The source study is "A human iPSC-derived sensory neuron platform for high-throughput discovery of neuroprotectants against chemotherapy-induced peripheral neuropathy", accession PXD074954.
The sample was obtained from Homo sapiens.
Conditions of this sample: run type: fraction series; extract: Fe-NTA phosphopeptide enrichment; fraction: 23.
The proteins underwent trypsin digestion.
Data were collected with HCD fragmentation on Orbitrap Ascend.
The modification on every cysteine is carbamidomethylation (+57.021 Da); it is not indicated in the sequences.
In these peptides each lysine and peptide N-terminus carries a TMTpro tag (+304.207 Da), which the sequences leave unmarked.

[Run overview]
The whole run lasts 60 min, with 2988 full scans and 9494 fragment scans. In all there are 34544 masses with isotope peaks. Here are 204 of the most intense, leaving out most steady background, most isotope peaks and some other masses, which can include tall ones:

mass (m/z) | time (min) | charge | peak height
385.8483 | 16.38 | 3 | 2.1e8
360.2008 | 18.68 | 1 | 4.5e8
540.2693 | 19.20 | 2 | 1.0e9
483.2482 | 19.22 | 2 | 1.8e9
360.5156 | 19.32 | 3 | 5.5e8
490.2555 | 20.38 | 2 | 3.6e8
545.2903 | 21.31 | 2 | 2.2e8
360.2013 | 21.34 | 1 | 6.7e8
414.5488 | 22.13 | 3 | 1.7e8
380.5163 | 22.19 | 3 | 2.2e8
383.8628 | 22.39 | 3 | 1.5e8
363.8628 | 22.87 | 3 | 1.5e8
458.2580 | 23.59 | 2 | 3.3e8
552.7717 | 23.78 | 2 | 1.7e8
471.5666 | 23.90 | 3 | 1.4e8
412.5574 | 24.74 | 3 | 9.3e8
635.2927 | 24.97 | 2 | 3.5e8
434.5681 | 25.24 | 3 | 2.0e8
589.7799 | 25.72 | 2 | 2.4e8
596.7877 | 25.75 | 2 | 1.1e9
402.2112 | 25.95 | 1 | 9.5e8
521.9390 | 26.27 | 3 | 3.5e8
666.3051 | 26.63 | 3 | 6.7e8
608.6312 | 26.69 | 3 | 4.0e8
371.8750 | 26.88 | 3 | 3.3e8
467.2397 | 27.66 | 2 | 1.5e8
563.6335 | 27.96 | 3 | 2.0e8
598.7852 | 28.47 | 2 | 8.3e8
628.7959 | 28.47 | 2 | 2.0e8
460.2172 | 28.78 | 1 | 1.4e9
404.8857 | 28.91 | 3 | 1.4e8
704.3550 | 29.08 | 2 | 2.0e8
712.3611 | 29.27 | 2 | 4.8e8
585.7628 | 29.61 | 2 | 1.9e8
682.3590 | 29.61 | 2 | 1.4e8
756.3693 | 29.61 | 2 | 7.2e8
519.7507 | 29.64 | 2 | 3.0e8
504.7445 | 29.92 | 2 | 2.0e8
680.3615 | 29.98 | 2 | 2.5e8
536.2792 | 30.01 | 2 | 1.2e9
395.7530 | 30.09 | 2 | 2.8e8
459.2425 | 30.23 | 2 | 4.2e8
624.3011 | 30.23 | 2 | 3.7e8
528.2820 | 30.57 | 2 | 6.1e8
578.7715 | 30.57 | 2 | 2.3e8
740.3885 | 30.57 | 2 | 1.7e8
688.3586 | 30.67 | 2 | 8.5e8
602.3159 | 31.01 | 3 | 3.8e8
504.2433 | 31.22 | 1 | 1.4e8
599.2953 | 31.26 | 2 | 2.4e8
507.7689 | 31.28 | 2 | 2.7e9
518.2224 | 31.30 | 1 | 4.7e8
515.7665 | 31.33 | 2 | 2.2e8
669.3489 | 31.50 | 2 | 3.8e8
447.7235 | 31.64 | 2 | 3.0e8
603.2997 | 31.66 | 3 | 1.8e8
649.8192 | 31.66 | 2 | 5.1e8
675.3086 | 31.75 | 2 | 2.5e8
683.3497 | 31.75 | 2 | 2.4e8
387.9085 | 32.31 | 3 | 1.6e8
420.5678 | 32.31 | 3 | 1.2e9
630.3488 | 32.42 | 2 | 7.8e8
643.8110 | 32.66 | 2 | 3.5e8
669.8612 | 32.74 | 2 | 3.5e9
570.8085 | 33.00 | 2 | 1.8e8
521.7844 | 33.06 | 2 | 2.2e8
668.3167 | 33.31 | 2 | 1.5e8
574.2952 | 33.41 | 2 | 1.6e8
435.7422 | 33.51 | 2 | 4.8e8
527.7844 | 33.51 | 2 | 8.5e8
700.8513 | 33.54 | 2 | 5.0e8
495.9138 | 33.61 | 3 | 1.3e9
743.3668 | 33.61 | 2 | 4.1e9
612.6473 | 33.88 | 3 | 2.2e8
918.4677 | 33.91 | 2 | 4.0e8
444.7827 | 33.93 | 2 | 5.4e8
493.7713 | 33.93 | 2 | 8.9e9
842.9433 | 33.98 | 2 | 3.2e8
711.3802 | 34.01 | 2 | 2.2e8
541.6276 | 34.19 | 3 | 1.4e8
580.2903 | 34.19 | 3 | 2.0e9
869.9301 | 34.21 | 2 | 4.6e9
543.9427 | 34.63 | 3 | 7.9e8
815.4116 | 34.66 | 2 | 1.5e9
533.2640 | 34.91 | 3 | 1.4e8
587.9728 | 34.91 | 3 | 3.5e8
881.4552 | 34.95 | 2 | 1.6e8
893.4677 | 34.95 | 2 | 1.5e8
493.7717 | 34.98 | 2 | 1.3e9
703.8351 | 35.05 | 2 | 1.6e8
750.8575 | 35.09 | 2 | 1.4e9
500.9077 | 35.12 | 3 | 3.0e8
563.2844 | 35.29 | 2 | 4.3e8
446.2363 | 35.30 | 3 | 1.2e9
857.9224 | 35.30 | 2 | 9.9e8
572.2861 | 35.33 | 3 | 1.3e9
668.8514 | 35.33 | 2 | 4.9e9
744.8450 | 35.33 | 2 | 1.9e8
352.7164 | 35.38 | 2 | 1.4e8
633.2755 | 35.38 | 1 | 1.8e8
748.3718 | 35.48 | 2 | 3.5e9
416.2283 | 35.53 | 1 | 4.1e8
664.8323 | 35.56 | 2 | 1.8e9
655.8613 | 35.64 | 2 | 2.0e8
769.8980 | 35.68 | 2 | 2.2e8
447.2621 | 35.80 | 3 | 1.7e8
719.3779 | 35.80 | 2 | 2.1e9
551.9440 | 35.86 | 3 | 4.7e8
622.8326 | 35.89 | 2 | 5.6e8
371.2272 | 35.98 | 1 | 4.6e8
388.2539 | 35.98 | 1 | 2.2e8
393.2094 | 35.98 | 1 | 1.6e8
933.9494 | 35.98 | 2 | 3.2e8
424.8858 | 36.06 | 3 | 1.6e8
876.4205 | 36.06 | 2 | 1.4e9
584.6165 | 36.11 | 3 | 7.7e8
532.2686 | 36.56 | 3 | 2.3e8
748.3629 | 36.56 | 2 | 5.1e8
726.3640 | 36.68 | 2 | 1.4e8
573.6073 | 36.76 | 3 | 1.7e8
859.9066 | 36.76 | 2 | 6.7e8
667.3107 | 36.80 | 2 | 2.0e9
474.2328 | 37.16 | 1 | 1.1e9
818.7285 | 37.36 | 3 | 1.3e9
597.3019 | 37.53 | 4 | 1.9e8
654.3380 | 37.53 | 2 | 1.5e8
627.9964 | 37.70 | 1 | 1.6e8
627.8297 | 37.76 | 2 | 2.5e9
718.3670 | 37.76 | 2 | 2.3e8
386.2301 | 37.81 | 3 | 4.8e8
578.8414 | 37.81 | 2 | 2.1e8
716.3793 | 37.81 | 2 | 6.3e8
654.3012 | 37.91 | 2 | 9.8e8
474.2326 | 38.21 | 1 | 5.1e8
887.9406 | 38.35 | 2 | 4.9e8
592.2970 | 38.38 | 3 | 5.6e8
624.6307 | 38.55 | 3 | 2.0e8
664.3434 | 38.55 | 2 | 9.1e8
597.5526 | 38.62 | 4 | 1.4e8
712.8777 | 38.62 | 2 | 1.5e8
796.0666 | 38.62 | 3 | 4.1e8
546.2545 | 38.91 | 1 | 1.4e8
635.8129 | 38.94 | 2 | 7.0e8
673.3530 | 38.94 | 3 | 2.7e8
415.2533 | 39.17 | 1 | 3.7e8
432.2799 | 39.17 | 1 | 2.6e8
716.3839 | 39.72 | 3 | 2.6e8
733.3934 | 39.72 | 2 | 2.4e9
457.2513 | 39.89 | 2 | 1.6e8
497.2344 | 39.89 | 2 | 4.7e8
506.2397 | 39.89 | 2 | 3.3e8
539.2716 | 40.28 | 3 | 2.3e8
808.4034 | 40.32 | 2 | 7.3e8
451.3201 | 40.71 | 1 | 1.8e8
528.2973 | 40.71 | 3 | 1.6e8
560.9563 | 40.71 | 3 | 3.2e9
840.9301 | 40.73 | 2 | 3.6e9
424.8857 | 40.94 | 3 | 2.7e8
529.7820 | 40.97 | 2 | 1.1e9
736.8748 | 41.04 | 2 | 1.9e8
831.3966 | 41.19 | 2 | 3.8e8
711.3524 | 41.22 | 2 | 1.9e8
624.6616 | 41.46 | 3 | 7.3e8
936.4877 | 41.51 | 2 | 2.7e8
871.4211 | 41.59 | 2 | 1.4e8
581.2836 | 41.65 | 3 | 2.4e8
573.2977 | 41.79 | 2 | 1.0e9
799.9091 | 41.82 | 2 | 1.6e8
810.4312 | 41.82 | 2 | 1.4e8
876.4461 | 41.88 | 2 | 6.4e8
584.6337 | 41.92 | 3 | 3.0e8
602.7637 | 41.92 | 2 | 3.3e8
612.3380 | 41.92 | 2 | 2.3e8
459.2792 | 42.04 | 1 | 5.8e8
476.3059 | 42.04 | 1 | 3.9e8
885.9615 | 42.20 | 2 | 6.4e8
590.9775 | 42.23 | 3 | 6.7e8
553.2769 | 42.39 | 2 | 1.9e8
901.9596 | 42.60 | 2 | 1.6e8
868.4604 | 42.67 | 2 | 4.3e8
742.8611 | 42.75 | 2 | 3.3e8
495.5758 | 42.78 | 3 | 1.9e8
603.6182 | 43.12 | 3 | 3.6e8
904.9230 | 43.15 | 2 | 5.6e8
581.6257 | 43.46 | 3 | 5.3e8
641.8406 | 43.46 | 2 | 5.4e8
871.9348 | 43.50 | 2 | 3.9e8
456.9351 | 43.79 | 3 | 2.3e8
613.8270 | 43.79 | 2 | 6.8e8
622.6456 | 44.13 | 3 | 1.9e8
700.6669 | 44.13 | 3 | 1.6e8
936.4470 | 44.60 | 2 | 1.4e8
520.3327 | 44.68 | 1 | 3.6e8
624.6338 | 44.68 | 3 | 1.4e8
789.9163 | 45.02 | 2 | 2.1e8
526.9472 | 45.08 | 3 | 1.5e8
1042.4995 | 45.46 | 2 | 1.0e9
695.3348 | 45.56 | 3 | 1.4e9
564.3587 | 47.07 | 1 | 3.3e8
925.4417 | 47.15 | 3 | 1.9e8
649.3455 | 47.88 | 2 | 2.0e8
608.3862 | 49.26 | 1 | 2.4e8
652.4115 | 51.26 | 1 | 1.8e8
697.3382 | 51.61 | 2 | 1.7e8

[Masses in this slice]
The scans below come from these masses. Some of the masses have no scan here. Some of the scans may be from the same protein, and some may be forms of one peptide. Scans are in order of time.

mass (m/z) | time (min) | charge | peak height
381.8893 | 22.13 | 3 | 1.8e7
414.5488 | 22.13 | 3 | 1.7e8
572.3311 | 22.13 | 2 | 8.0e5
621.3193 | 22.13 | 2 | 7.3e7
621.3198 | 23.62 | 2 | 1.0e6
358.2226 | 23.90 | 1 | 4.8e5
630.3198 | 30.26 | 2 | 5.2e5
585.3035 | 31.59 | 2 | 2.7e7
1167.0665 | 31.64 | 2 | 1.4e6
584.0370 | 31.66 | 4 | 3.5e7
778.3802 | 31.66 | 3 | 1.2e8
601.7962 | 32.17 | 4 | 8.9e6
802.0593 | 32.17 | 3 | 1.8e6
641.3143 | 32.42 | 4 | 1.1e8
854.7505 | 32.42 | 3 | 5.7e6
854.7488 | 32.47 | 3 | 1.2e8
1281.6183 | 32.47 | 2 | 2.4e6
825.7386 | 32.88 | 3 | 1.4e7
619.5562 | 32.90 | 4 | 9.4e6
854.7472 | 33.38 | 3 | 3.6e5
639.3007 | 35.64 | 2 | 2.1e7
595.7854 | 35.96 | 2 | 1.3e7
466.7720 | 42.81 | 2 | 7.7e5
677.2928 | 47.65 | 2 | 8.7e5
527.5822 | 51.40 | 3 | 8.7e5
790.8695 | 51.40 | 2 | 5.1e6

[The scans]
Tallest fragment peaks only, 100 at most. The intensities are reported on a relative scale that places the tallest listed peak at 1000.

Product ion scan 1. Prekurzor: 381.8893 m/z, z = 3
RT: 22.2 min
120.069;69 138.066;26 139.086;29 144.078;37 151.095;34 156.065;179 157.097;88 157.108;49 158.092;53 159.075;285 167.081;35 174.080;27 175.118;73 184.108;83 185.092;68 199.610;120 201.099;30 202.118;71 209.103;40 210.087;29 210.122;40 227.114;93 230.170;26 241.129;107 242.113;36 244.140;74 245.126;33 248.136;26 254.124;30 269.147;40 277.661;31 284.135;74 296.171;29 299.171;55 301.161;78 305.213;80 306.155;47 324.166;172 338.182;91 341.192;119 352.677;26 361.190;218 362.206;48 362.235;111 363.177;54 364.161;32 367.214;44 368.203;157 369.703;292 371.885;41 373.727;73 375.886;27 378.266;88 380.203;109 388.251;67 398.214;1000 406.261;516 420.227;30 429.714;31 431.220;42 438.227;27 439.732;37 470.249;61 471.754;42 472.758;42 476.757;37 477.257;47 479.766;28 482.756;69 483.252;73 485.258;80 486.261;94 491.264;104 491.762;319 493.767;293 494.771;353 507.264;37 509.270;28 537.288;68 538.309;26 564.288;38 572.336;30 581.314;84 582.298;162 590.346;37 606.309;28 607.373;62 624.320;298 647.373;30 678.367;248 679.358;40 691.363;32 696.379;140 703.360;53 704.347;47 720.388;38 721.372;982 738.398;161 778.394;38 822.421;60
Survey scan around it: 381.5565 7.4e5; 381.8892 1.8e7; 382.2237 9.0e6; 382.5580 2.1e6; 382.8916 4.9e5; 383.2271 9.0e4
Annotated peaks:
mz,ion
175.118,y(1)+
244.140,y(2)+
301.161,y(3)+
398.214,y(4)+
199.610,y(4)++
277.661,y(5)++
738.398,y(7)+
369.703,y(7)++
406.261,b(1)+
590.346,b(3)+
373.727,b(4)++
157.108,y(1)-H2O+
158.092,y(1)-NH3+
227.114,y(2)-NH3+
284.135,y(3)-NH3+
380.203,y(4)-H2O+
537.288,y(5)-NH3+
269.147,y(5)-NH3++
624.320,y(6)-NH3+
720.388,y(7)-H2O+
721.372,y(7)-NH3+
361.190,y(7)-NH3++
572.336,b(3)-H2O+
476.757,b(7)-NH3++
378.266,a(1)+
375.886,p-H2O+++
157.097,internal PS-CO
167.081,internal PS-H2O
185.092,internal PS
341.192,internal PSR
564.288,internal PSRPGS[-18.0106]
305.213,whole tag
Top hit: TPSRPGS[-18.0106]R
ID confidence: 90%

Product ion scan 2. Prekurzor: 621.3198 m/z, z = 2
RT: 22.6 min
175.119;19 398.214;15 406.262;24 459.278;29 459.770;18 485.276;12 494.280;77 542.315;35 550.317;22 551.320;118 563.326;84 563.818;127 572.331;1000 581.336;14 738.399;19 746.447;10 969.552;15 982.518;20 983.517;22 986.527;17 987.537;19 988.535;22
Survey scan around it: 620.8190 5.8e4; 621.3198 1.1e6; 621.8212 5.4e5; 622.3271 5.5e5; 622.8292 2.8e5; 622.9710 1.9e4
Annotated peaks:
mz,ion
175.119,y(1)+
406.262,b(1)+
746.447,b(4)+
398.214,y(4)-H3PO4+
738.399,y(7)-H3PO4+
969.552,b(7)-H3PO4+
485.276,b(7)-H3PO4++
572.331,p-H3PO4++
Top hit: TPSRPGS[+79.9663]R
ID confidence: 90%

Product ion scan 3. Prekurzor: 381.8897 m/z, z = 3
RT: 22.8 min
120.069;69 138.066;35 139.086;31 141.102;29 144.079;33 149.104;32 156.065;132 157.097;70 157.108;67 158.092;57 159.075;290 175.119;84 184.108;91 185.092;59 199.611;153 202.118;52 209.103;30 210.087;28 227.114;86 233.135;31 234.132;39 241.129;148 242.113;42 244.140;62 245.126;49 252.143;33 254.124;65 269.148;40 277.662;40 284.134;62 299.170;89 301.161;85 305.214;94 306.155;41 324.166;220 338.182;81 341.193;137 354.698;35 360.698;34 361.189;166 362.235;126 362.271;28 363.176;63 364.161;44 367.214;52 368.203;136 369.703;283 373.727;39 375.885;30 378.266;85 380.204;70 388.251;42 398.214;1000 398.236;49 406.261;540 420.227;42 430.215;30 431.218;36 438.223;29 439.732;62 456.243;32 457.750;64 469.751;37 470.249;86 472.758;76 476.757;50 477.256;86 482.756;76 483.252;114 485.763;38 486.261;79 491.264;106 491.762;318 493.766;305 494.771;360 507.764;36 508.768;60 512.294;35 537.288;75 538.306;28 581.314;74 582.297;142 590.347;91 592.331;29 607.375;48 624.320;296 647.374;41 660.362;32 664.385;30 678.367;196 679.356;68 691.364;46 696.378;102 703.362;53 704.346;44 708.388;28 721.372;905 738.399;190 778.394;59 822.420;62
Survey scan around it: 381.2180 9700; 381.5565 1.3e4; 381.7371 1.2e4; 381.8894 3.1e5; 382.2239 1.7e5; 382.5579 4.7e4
Same precursor as scan 1. The peaks in common include that scan's y(1)+, y(2)+, y(3)+, y(4)+, y(4)++, y(5)++, y(7)+ and y(7)++.
Annotated peaks:
mz,ion
175.119,y(1)+
244.140,y(2)+
301.161,y(3)+
398.214,y(4)+
199.611,y(4)++
277.662,y(5)++
738.399,y(7)+
369.703,y(7)++
406.261,b(1)+
590.347,b(3)+
373.727,b(4)++
157.108,y(1)-H2O+
158.092,y(1)-NH3+
227.114,y(2)-NH3+
284.134,y(3)-NH3+
380.204,y(4)-H2O+
537.288,y(5)-NH3+
269.148,y(5)-NH3++
624.320,y(6)-NH3+
721.372,y(7)-NH3+
360.698,y(7)-H2O++
361.189,y(7)-NH3++
476.757,b(7)-NH3++
378.266,a(1)+
375.885,p-H2O+++
157.097,internal PS-CO
185.092,internal PS
341.193,internal PSR
305.214,whole tag
Top hit: TPSRPGS[-18.0106]R
ID confidence: 90%

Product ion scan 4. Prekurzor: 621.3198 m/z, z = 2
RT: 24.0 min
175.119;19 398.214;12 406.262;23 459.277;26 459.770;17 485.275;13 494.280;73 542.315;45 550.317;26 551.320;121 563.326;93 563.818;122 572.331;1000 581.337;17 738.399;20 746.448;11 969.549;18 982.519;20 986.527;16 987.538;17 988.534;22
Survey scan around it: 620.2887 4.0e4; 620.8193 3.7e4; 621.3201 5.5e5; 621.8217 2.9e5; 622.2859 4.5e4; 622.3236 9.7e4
Same precursor as scan 2. Recurring here: scan 2's b(1)+, b(4)+ and y(1)+.
Annotated peaks:
mz,ion
175.119,y(1)+
406.262,b(1)+
746.448,b(4)+
398.214,y(4)-H3PO4+
738.399,y(7)-H3PO4+
969.549,b(7)-H3PO4+
485.275,b(7)-H3PO4++
572.331,p-H3PO4++
Top hit: TPSRPGS[+79.9663]R
ID confidence: 90%

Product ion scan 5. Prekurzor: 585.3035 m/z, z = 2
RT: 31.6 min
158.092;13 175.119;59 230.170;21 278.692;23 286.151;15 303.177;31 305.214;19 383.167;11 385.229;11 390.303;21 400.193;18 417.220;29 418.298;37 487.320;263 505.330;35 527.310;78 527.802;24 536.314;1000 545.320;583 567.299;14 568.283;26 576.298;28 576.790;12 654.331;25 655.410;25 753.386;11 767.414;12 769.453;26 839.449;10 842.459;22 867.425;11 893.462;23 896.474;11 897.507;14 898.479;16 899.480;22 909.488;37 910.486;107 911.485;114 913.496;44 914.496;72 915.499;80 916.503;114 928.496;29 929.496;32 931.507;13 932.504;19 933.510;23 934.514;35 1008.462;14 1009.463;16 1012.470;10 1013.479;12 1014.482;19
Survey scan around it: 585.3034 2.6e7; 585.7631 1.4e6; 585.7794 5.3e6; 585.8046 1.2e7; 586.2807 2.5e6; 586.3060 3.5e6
Annotated peaks:
mz,ion
175.119,y(1)+
303.177,y(2)+
417.220,y(3)+
418.298,b(1)+
753.386,b(4)+
867.425,b(5)+
158.092,y(1)-NH3+
286.151,y(2)-NH3+
400.193,y(3)-NH3+
568.283,y(5)-NH3+
654.331,y(6)-H3PO4+
487.320,b(2)-H3PO4+
655.410,b(4)-H3PO4+
769.453,b(5)-H3PO4+
897.507,b(6)-H3PO4+
390.303,a(1)+
536.314,p-H3PO4++
576.298,p-H2O++
576.790,p-NH3++
305.214,whole tag
Top hit: LS[+79.9663]PANQR
ID confidence: 99%

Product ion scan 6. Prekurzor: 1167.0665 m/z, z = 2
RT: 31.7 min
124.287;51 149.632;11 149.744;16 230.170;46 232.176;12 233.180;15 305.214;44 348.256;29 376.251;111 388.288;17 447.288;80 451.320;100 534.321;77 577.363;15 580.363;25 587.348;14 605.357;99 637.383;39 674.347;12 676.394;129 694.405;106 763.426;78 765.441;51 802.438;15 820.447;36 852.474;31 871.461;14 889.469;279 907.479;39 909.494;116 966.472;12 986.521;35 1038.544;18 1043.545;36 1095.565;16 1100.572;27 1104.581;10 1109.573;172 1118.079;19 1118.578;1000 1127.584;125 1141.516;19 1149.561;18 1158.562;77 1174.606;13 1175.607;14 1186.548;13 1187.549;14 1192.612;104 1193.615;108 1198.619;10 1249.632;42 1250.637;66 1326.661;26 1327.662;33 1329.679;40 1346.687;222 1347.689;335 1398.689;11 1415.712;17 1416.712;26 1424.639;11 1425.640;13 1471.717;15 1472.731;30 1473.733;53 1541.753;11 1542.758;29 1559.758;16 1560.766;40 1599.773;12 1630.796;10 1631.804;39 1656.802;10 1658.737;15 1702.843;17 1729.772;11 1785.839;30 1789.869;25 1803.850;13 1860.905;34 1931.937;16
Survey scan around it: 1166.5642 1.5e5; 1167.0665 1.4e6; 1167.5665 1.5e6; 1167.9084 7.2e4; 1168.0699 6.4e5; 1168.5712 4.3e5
Annotated peaks:
mz,ion
451.320,y(1)+
580.363,y(2)+
637.383,y(3)+
694.405,y(4)+
765.441,y(5)+
852.474,y(6)+
909.494,y(7)+
1038.544,y(8)+
1095.565,y(9)+
1192.612,y(10)+
1249.632,y(11)+
1346.687,y(12)+
376.251,b(1)+
447.288,b(2)+
534.321,b(3)+
605.357,b(4)+
676.394,b(5)+
763.426,b(6)+
820.447,b(7)+
1141.516,b(10)+
1424.639,b(13)+
1174.606,y(10)-H2O+
1415.712,y(13)-H3PO4+
1472.731,y(14)-H3PO4+
1559.758,y(15)-H3PO4+
1630.796,y(16)-H3PO4+
587.348,b(4)-H2O+
802.438,b(7)-H2O+
889.469,b(8)-H3PO4+
986.521,b(9)-H3PO4+
1043.545,b(10)-H3PO4+
1326.661,b(13)-H3PO4+
1541.753,b(16)-H3PO4+
348.256,a(1)+
577.363,a(4)+
1118.079,p-H3PO4++
1158.562,p-NH3++
305.214,whole tag
1175.607,y(10)-H2O+ iso1
1193.615,y(10)+ iso1
1327.662,b(13)-H3PO4+ iso1
1347.689,y(12)+ iso1
1416.712,y(13)-H3PO4+ iso1
1425.640,b(13)+ iso1
1473.733,y(14)-H3PO4+ iso1
Top hit: AASAASGS[+79.9663]PGPGEGSAGGEK
ID confidence: 99%

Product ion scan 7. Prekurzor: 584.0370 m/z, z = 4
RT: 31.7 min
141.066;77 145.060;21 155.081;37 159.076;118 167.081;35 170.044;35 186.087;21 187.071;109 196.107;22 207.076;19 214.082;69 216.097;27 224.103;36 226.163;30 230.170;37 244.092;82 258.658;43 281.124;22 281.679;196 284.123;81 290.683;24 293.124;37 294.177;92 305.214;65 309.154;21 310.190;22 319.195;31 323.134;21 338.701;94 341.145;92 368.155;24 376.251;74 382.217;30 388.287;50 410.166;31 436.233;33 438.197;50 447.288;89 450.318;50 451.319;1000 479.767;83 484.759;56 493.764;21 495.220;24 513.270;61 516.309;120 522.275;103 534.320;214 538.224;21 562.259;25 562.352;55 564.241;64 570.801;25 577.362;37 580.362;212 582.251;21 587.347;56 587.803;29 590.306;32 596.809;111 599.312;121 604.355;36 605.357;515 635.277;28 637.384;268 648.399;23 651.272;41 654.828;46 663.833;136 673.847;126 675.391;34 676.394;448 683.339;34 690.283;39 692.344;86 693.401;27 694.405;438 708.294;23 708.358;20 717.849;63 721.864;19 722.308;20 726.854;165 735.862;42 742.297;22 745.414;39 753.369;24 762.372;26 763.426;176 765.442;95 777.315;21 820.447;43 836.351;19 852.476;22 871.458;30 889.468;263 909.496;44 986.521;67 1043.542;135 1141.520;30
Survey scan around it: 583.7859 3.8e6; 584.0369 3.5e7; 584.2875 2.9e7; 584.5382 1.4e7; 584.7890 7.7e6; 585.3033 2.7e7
Same neutral mass as scan 6, in a different charge state and at about the same time. Recurring here: scan 6's b(10)+, y(1)+, y(2)+, y(3)+, y(4)+, y(5)+, y(6)+ and y(7)+.
Annotated peaks:
mz,ion
451.319,y(1)+
226.163,y(1)++
580.362,y(2)+
290.683,y(2)++
637.384,y(3)+
319.195,y(3)++
694.405,y(4)+
765.442,y(5)+
852.476,y(6)+
909.496,y(7)+
596.809,y(10)++
673.847,y(12)++
376.251,b(1)+
447.288,b(2)+
534.320,b(3)+
605.357,b(4)+
676.394,b(5)+
763.426,b(6)+
820.447,b(7)+
1141.520,b(10)+
562.352,y(2)-H2O+
281.679,y(2)-H2O++
310.190,y(3)-H2O++
338.701,y(4)-H2O++
587.803,y(10)-H2O++
708.358,y(13)-H3PO4++
516.309,b(3)-H2O+
587.347,b(4)-H2O+
745.414,b(6)-H2O+
889.468,b(8)-H3PO4+
986.521,b(9)-H3PO4+
1043.542,b(10)-H3PO4+
577.362,a(4)+
648.399,a(5)+
141.066,internal AS-H2O
145.060,internal SG
155.081,internal PG
159.076,internal AS
186.087,internal AGG
187.071,internal GE
216.097,internal ASG
244.092,internal GEG
284.123,internal PGE
309.154,internal PGPG
341.145,internal GPGE
438.197,internal PGPGE
495.220,internal PGPGEG
305.214,whole tag
Top hit: AASAASGS[+79.9663]PGPGEGSAGGEK
ID confidence: 99%

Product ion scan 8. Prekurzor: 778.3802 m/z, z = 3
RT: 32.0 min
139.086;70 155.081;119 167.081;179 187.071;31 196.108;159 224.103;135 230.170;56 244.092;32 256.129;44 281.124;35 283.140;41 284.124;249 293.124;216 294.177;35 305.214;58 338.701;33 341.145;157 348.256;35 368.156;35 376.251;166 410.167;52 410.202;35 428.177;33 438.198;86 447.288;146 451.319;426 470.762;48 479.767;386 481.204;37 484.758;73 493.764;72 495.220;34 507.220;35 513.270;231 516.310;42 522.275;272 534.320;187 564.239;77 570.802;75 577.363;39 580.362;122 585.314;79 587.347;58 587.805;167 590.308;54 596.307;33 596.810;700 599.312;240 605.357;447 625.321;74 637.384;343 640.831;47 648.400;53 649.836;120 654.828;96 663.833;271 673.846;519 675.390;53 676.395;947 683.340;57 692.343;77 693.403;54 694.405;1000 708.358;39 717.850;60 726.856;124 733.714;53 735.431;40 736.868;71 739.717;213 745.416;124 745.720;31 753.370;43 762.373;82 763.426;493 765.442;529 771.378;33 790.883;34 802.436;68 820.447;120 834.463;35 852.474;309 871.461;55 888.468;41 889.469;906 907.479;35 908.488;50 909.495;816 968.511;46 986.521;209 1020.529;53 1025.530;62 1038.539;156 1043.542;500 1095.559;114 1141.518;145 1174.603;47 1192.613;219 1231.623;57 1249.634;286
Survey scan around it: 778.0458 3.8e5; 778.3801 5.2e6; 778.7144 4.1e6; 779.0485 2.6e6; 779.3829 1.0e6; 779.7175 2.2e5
Same neutral mass as scan 7, at another charge and at about the same time. The peaks in common include scan 7's y(2)+, y(3)+, y(4)+, y(5)+, y(6)+, y(7)+, y(10)++ and y(12)++.
Annotated peaks:
mz,ion
451.319,y(1)+
580.362,y(2)+
637.384,y(3)+
694.405,y(4)+
765.442,y(5)+
852.474,y(6)+
909.495,y(7)+
1038.539,y(8)+
1095.559,y(9)+
1192.613,y(10)+
596.810,y(10)++
1249.634,y(11)+
625.321,y(11)++
673.846,y(12)++
376.251,b(1)+
447.288,b(2)+
534.320,b(3)+
605.357,b(4)+
676.395,b(5)+
763.426,b(6)+
820.447,b(7)+
1141.518,b(10)+
338.701,y(4)-H2O++
834.463,y(6)-H2O+
1020.529,y(8)-H2O+
1174.603,y(10)-H2O+
587.805,y(10)-H2O++
1231.623,y(11)-H2O+
708.358,y(13)-H3PO4++
736.868,y(14)-H3PO4++
516.310,b(3)-H2O+
587.347,b(4)-H2O+
745.416,b(6)-H2O+
802.436,b(7)-H2O+
889.469,b(8)-H3PO4+
986.521,b(9)-H3PO4+
1043.542,b(10)-H3PO4+
348.256,a(1)+
577.363,a(4)+
648.400,a(5)+
735.431,a(6)+
745.720,p-H3PO4+++
155.081,internal PG
187.071,internal GE
244.092,internal GEG
284.124,internal PGE
341.145,internal GPGE
428.177,internal PGEGS
438.198,internal PGPGE
495.220,internal PGPGEG
305.214,whole tag
Top hit: AASAASGS[+79.9663]PGPGEGSAGGEK
ID confidence: 99%

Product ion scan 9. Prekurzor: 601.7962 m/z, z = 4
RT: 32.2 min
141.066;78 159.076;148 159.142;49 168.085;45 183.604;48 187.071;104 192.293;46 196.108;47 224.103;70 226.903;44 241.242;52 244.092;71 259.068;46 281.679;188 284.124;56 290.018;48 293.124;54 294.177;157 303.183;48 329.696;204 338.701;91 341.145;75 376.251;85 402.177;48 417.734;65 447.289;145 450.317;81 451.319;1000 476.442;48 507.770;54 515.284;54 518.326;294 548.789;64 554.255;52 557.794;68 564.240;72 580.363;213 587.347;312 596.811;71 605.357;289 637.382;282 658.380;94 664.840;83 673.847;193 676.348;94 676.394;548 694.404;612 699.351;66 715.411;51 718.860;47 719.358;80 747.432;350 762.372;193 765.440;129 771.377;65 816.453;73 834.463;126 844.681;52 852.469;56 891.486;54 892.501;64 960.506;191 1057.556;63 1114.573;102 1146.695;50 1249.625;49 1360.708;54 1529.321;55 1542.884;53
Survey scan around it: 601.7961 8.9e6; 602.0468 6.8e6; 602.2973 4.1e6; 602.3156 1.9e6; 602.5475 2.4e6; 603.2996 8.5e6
Compared with scan 7, the neutral mass is about 71.04 Da heavier. Shared peaks include scan 7's y(1)+, y(2)+, y(3)+, y(4)+, y(5)+, y(6)+, y(10)++ and y(12)++. Moved by the same mass: scan 7's b(3)+ to 605.357 (b(4)+ here), b(4)+ to 676.394 (b(5)+ here), b(5)+ to 747.432 (b(6)+ here), b(6)+ to 834.463 (b(7)+ here), b(7)+ to 891.486 (b(8)+ here).
Annotated peaks:
mz,ion
451.319,y(1)+
580.363,y(2)+
637.382,y(3)+
694.404,y(4)+
765.440,y(5)+
852.469,y(6)+
596.811,y(10)++
1249.625,y(11)+
673.847,y(12)++
376.251,b(1)+
447.289,b(2)+
518.326,b(3)+
605.357,b(4)+
676.394,b(5)+
747.432,b(6)+
834.463,b(7)+
891.486,b(8)+
281.679,y(2)-H2O++
338.701,y(4)-H2O++
417.734,y(6)-H2O++
664.840,y(12)-H2O++
587.347,b(4)-H2O+
658.380,b(5)-H2O+
816.453,b(7)-H2O+
960.506,b(9)-H3PO4+
1057.556,b(10)-H3PO4+
1114.573,b(11)-H3PO4+
141.066,internal AS-H2O
159.076,internal AS
187.071,internal GE
244.092,internal GEG
284.124,internal PGE
341.145,internal GPGE
Top hit: AAASAASGS[+79.9663]PGPGEGSAGGEK
ID confidence: 99%

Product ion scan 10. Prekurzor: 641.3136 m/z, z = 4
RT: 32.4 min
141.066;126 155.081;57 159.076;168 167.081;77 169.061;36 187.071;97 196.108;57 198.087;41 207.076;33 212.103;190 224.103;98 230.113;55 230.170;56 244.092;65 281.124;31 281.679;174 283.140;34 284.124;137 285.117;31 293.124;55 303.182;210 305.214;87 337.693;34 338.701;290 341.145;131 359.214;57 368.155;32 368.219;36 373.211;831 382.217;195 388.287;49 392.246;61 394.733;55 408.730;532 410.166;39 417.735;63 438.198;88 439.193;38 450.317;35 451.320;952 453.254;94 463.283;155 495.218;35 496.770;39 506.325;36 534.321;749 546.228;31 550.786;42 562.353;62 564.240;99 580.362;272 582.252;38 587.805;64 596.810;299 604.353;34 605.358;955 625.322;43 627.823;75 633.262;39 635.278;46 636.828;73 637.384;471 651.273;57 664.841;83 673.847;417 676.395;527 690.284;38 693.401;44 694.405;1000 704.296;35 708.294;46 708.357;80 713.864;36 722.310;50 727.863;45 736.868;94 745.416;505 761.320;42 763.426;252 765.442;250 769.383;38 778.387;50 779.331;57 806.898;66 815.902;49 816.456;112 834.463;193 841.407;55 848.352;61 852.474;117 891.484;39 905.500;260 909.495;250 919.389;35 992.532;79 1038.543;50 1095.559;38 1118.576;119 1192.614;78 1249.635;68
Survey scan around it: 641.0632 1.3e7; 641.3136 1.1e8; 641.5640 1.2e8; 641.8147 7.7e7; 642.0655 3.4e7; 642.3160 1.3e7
Compared with scan 9, this peptide measures about 158.07 Da heavier. The peaks in common include that scan's y(2)+, y(3)+, y(4)+, y(5)+, y(6)+, y(10)++, y(11)+ and y(12)++. Shifted by that mass: scan 9's b(1)+ to 534.321 (b(3)+ here), b(2)+ to 605.358 (b(4)+ here), b(3)+ to 676.395 (b(5)+ here), b(4)+ to 763.426 (b(6)+ here), b(5)+ to 834.463 (b(7)+ here).
Annotated peaks:
mz,ion
451.320,y(1)+
580.362,y(2)+
637.384,y(3)+
694.405,y(4)+
765.442,y(5)+
852.474,y(6)+
909.495,y(7)+
1038.543,y(8)+
1095.559,y(9)+
1192.614,y(10)+
596.810,y(10)++
1249.635,y(11)+
625.322,y(11)++
673.847,y(12)++
392.246,b(1)+
463.283,b(2)+
534.321,b(3)+
605.358,b(4)+
676.395,b(5)+
763.426,b(6)+
834.463,b(7)+
905.500,b(8)+
992.532,b(9)+
562.353,y(2)-H2O+
281.679,y(2)-H2O++
338.701,y(4)-H2O++
417.735,y(6)-H2O++
891.484,y(7)-H2O+
587.805,y(10)-H2O++
664.841,y(12)-H2O++
708.357,y(13)-H3PO4++
736.868,y(14)-H3PO4++
815.902,y(16)-H3PO4++
745.416,b(6)-H2O+
816.456,b(7)-H2O+
1118.576,b(11)-H3PO4+
506.325,a(3)+
141.066,internal AS-H2O
155.081,internal PG
159.076,internal AS
169.061,internal GE-H2O
187.071,internal GE
212.103,internal GPG
230.113,internal AAS
244.092,internal GEG
284.124,internal PGE
341.145,internal GPGE
438.198,internal PGPGE
495.218,internal PGPGEG
305.214,whole tag
Top hit: SAAAASAASGS[+79.9663]PGPGEGSAGGEK
ID confidence: 99%

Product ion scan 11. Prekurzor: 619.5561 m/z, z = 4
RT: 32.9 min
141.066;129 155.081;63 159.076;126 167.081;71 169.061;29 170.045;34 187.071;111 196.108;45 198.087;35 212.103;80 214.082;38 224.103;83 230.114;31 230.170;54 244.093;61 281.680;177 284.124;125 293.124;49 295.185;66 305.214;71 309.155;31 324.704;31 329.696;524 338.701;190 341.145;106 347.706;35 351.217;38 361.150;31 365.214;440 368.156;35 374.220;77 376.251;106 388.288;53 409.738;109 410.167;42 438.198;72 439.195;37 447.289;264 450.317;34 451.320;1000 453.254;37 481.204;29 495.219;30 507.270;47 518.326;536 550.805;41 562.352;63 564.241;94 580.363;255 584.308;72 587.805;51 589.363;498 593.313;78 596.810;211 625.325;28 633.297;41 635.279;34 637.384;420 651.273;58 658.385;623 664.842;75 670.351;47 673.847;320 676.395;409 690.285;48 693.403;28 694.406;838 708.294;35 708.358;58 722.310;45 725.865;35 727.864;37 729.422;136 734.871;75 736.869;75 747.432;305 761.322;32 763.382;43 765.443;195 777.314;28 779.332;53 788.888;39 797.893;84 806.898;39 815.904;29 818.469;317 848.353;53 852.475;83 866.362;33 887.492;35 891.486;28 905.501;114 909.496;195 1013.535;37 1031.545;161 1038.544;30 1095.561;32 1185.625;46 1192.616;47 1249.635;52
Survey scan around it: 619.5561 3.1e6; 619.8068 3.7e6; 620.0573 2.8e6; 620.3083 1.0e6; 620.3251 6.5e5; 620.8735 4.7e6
Compared with scan 9, the neutral mass is about 71.04 Da heavier. The peaks in common include scan 9's y(2)+, y(3)+, y(4)+, y(5)+, y(6)+, y(10)++, y(11)+ and y(12)++. Moved by the same mass: that scan's b(4)+ to 676.395 (b(5)+ here), b(5)+ to 747.432 (b(6)+ here), b(6)+ to 818.469 (b(7)+ here), b(7)+ to 905.501 (b(8)+ here).
Annotated peaks:
mz,ion
451.320,y(1)+
580.363,y(2)+
637.384,y(3)+
694.406,y(4)+
347.706,y(4)++
765.443,y(5)+
852.475,y(6)+
909.496,y(7)+
1038.544,y(8)+
1095.561,y(9)+
1192.616,y(10)+
596.810,y(10)++
1249.635,y(11)+
625.325,y(11)++
673.847,y(12)++
376.251,b(1)+
447.289,b(2)+
518.326,b(3)+
589.363,b(4)+
676.395,b(5)+
747.432,b(6)+
818.469,b(7)+
905.501,b(8)+
562.352,y(2)-H2O+
281.680,y(2)-H2O++
338.701,y(4)-H2O++
374.220,y(5)-H2O++
891.486,y(7)-H2O+
587.805,y(10)-H2O++
664.842,y(12)-H2O++
708.358,y(13)-H3PO4++
736.869,y(14)-H3PO4++
815.904,y(16)-H3PO4++
658.385,b(5)-H2O+
729.422,b(6)-H2O+
887.492,b(8)-H2O+
1031.545,b(10)-H3PO4+
1185.625,b(12)-H3PO4+
141.066,internal AS-H2O
155.081,internal PG
159.076,internal AS
169.061,internal GE-H2O
187.071,internal GE
212.103,internal GPG
230.114,internal AAS
244.093,internal GEG
284.124,internal PGE
309.155,internal PGPG
341.145,internal GPGE
438.198,internal PGPGE
495.219,internal PGPGEG
305.214,whole tag
Top hit: AAAASAASGS[+79.9663]PGPGEGSAGGEK
ID confidence: 99%

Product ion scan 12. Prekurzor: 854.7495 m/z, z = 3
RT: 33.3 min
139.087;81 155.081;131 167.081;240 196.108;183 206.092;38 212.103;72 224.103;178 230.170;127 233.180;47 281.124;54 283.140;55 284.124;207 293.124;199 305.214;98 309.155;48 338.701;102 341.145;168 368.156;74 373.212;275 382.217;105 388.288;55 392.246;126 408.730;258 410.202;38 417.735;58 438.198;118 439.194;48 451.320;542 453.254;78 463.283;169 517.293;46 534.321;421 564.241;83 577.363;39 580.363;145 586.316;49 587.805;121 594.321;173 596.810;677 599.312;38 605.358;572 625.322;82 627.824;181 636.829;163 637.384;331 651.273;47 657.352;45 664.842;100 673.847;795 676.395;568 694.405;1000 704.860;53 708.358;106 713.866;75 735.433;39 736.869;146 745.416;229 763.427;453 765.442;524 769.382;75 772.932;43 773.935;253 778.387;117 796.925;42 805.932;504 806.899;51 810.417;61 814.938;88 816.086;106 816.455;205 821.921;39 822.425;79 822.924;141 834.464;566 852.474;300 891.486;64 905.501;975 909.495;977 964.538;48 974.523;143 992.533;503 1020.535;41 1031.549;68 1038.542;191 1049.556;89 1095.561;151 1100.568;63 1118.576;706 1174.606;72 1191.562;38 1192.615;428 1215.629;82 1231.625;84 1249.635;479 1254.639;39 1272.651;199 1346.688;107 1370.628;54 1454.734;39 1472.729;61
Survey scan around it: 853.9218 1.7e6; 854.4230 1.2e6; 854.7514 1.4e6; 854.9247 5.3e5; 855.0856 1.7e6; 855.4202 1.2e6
The same neutral mass as scan 10, in a different charge state. The peaks in common include scan 10's y(7)+, y(8)+, y(9)+, y(10)+, y(10)++, y(11)+, y(11)++ and y(12)++.
Annotated peaks:
mz,ion
451.320,y(1)+
580.363,y(2)+
637.384,y(3)+
694.405,y(4)+
765.442,y(5)+
852.474,y(6)+
909.495,y(7)+
1038.542,y(8)+
1095.561,y(9)+
1192.615,y(10)+
596.810,y(10)++
1249.635,y(11)+
625.322,y(11)++
1346.688,y(12)+
673.847,y(12)++
392.246,b(1)+
463.283,b(2)+
534.321,b(3)+
605.358,b(4)+
676.395,b(5)+
763.427,b(6)+
834.464,b(7)+
905.501,b(8)+
992.533,b(9)+
1049.556,b(10)+
1370.628,b(13)+
338.701,y(4)-H2O++
417.735,y(6)-H2O++
891.486,y(7)-H2O+
1020.535,y(8)-H2O+
1174.606,y(10)-H2O+
587.805,y(10)-H2O++
1231.625,y(11)-H2O+
664.842,y(12)-H2O++
708.358,y(13)-H3PO4++
1472.729,y(14)-H3PO4+
736.869,y(14)-H3PO4++
745.416,b(6)-H2O+
816.455,b(7)-H2O+
974.523,b(9)-H2O+
1031.549,b(10)-H2O+
1118.576,b(11)-H3PO4+
1215.629,b(12)-H3PO4+
1272.651,b(13)-H3PO4+
577.363,a(4)+
735.433,a(6)+
964.538,a(9)+
155.081,internal PG
212.103,internal GPG
284.124,internal PGE
309.155,internal PGPG
341.145,internal GPGE
438.198,internal PGPGE
305.214,whole tag
Top hit: SAAAASAASGS[+79.9663]PGPGEGSAGGEK
ID confidence: 99%

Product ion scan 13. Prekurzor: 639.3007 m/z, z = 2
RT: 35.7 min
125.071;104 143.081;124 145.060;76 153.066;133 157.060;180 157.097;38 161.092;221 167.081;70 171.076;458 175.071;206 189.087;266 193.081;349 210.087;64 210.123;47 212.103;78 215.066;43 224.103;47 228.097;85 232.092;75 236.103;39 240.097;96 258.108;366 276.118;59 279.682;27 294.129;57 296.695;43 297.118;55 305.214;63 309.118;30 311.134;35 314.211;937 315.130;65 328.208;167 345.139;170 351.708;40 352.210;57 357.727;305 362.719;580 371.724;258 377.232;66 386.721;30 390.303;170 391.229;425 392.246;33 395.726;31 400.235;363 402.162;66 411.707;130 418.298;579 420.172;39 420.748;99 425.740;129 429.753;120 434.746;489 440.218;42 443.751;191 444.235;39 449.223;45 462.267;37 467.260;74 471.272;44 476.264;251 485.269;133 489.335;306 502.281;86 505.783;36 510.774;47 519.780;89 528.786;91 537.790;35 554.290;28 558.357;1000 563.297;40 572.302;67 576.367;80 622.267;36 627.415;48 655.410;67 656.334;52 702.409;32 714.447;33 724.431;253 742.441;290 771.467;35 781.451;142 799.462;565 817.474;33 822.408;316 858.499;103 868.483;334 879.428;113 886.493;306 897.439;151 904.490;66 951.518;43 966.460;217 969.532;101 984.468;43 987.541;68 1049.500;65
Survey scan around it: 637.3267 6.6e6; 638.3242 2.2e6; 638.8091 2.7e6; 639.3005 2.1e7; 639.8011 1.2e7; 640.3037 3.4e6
Annotated peaks:
mz,ion
193.081,y(2)+
294.129,y(3)+
622.267,y(7)+
418.298,b(1)+
489.335,b(2)+
656.334,b(3)+
897.439,b(6)+
984.468,b(7)+
175.071,y(2)-H2O+
276.118,y(3)-H2O+
420.172,y(5)-H2O+
558.357,b(3)-H3PO4+
655.410,b(4)-H3PO4+
742.441,b(5)-H3PO4+
822.408,b(5)-H2O+
799.462,b(6)-H3PO4+
879.428,b(6)-H2O+
886.493,b(7)-H3PO4+
966.460,b(7)-H2O+
987.541,b(8)-H3PO4+
390.303,a(1)+
232.092,internal SGS
305.214,whole tag
Top hit: LAS[+79.9663]PSGSTSS
ID confidence: 99%

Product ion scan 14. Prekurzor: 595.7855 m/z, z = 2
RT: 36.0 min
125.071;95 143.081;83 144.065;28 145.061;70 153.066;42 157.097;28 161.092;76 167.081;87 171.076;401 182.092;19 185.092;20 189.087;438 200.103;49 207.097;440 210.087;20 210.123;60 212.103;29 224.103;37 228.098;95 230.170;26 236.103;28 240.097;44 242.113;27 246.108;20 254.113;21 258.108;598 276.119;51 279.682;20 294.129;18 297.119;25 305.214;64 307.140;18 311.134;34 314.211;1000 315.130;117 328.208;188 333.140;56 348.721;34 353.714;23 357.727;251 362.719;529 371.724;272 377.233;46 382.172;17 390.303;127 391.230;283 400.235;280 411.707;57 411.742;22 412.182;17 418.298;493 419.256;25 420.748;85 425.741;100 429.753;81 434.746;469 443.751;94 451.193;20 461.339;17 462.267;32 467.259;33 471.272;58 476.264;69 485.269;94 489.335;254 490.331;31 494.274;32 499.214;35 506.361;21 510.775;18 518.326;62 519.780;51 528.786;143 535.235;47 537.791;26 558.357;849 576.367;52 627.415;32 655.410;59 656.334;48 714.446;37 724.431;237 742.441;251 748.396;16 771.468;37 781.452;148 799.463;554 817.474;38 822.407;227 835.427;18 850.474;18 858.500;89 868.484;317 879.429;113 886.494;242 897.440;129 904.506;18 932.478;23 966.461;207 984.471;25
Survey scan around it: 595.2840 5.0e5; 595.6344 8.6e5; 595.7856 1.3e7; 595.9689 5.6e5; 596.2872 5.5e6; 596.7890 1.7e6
Compared with scan 13, this peptide measures about 87.03 Da lighter. The peaks in common include scan 13's b(1)+, b(2)+, b(3)+, b(6)+ and b(7)+. Shifted by that mass: that scan's y(3)+ to 207.097 (y(2)+ here), y(7)+ to 535.235 (y(6)+ here).
Annotated peaks:
mz,ion
207.097,y(2)+
294.129,y(3)+
535.235,y(6)+
418.298,b(1)+
489.335,b(2)+
656.334,b(3)+
897.440,b(6)+
984.471,b(7)+
189.087,y(2)-H2O+
276.119,y(3)-H2O+
333.140,y(4)-H2O+
558.357,b(3)-H3PO4+
655.410,b(4)-H3PO4+
742.441,b(5)-H3PO4+
822.407,b(5)-H2O+
799.463,b(6)-H3PO4+
879.429,b(6)-H2O+
886.494,b(7)-H3PO4+
966.461,b(7)-H2O+
390.303,a(1)+
461.339,a(2)+
224.103,internal PSG-H2O
228.098,internal GST-H2O
242.113,internal PSG
246.108,internal GST
305.214,whole tag
Top hit: LAS[+79.9663]PSGSTS
ID confidence: 99%

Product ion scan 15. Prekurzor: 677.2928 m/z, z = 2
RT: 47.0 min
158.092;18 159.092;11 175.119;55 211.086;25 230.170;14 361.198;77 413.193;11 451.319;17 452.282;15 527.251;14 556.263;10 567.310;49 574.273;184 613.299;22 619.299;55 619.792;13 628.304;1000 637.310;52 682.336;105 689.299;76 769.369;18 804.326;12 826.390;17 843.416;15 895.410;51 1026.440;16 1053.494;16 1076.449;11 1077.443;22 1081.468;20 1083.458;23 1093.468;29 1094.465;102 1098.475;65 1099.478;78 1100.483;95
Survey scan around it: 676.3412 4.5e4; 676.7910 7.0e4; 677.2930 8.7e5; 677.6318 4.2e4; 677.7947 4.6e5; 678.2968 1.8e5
Annotated peaks:
mz,ion
175.119,y(1)+
361.198,y(2)+
452.282,b(1)+
567.310,b(2)+
682.336,b(3)+
769.369,b(4)+
826.390,b(5)+
158.092,y(1)-NH3+
574.273,y(5)-H3PO4+
689.299,y(6)-H3PO4+
804.326,y(7)-H3PO4+
895.410,b(6)-H3PO4+
628.304,p-H3PO4++
159.092,imm. W
Top hit: FDDSGS[+79.9663]WR
ID confidence: 99%

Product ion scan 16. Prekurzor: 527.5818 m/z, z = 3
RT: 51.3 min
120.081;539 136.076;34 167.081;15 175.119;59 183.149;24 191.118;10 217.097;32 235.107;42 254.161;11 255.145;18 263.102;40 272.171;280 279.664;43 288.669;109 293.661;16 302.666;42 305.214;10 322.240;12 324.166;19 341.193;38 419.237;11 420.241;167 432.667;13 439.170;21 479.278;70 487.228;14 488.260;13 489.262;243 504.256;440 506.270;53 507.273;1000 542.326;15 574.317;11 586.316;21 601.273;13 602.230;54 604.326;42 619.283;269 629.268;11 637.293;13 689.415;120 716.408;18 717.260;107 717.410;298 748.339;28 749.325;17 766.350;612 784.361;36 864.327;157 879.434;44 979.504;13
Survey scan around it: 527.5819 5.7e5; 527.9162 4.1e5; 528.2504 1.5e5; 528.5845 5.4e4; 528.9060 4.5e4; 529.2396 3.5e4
Annotated peaks:
mz,ion
175.119,y(1)+
272.171,y(2)+
439.170,y(3)+
602.230,y(4)+
717.260,y(5)+
864.327,y(6)+
432.667,y(6)++
420.241,b(1)+
507.273,b(2)+
604.326,b(3)+
717.410,b(4)+
979.504,b(6)+
254.161,y(2)-H2O+
255.145,y(2)-NH3+
341.193,y(3)-H3PO4+
504.256,y(4)-H3PO4+
619.283,y(5)-H3PO4+
766.350,y(6)-H3PO4+
879.434,y(7)-H3PO4+
489.262,b(2)-H2O+
586.316,b(3)-H2O+
479.278,a(2)+
689.415,a(4)+
235.107,internal FD-CO
263.102,internal FD
120.081,imm. F
136.076,imm. Y
305.214,whole tag
Top hit: DSPIFDYS[+79.9663]PR
ID confidence: 99%

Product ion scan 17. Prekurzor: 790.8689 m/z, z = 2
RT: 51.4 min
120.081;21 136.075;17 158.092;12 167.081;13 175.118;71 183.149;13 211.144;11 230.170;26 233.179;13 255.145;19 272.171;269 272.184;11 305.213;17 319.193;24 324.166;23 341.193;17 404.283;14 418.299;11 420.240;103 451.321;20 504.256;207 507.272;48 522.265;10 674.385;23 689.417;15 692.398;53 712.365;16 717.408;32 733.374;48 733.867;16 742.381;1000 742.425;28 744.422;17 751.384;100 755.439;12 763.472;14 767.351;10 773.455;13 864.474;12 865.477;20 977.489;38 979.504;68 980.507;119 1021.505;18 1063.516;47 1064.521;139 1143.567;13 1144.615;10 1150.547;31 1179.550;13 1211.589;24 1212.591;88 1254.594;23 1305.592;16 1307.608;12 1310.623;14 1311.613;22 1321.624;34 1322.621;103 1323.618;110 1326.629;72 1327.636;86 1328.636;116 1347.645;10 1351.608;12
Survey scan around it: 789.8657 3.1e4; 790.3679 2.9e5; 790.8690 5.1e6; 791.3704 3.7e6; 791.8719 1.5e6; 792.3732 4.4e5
Same neutral mass as scan 16, at another charge and at about the same time. The peaks in common include scan 16's b(1)+, b(2)+, b(4)+, b(6)+, y(1)+ and y(2)+.
Annotated peaks:
mz,ion
175.118,y(1)+
272.171,y(2)+
420.240,b(1)+
507.272,b(2)+
717.408,b(4)+
864.474,b(5)+
979.504,b(6)+
158.092,y(1)-NH3+
255.145,y(2)-NH3+
341.193,y(3)-H3PO4+
504.256,y(4)-H3PO4+
1063.516,y(9)-H3PO4+
1211.589,b(8)-H3PO4+
689.417,a(4)+
120.081,imm. F
136.075,imm. Y
305.213,whole tag
Top hit: DSPIFDYS[+79.9663]PR
ID confidence: 99%

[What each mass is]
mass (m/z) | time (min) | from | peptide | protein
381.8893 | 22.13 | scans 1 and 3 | TPSRPGS[-18.0106]R | DST
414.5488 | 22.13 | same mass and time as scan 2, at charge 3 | TPSRPGS[+79.9663]R | DST
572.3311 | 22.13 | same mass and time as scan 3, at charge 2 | TPSRPGS[-18.0106]R | DST
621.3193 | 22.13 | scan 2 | TPSRPGS[+79.9663]R | DST
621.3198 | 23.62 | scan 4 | TPSRPGS[+79.9663]R | DST
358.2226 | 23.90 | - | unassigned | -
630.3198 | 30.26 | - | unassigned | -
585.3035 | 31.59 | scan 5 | LS[+79.9663]PANQR | TRIM28
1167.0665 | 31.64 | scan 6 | AASAASGS[+79.9663]PGPGEGSAGGEK | TRIM28
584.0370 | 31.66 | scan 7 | AASAASGS[+79.9663]PGPGEGSAGGEK | TRIM28
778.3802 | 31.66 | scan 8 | AASAASGS[+79.9663]PGPGEGSAGGEK | TRIM28
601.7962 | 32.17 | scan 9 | AAASAASGS[+79.9663]PGPGEGSAGGEK | TRIM28
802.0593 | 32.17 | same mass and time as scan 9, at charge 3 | AAASAASGS[+79.9663]PGPGEGSAGGEK | TRIM28
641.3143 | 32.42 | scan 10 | SAAAASAASGS[+79.9663]PGPGEGSAGGEK | TRIM28
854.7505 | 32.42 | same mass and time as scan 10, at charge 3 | SAAAASAASGS[+79.9663]PGPGEGSAGGEK | TRIM28
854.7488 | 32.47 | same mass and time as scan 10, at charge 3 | SAAAASAASGS[+79.9663]PGPGEGSAGGEK | TRIM28
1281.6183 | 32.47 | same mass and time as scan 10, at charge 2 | SAAAASAASGS[+79.9663]PGPGEGSAGGEK | TRIM28
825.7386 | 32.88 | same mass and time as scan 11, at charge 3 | AAAASAASGS[+79.9663]PGPGEGSAGGEK | TRIM28
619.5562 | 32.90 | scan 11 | AAAASAASGS[+79.9663]PGPGEGSAGGEK | TRIM28
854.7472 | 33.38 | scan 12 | SAAAASAASGS[+79.9663]PGPGEGSAGGEK | TRIM28
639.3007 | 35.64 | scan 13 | LAS[+79.9663]PSGSTSS | TRIM28
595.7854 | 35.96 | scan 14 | LAS[+79.9663]PSGSTS | TRIM28
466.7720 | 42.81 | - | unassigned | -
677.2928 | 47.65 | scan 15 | FDDSGS[+79.9663]WR | DST
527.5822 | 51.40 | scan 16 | DSPIFDYS[+79.9663]PR | DST
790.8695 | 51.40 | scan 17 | DSPIFDYS[+79.9663]PR | DST

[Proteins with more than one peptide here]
- Scans 1, 2, 3, 4, 15, 16 and 17: 3 peptides of Dystonin (DST, Q03001). These scans cover residues 2214-2223, 2548-2555 and 7488-7495 of its 7570 residues.
- Scans 5, 6, 7, 8, 9, 10, 11, 12, 13 and 14: 7 peptides of Transcription intermediary factor 1-beta (TRIM28, Q13263). These scans cover residues 9-31, 592-601 and 696-702 of its 835 residues.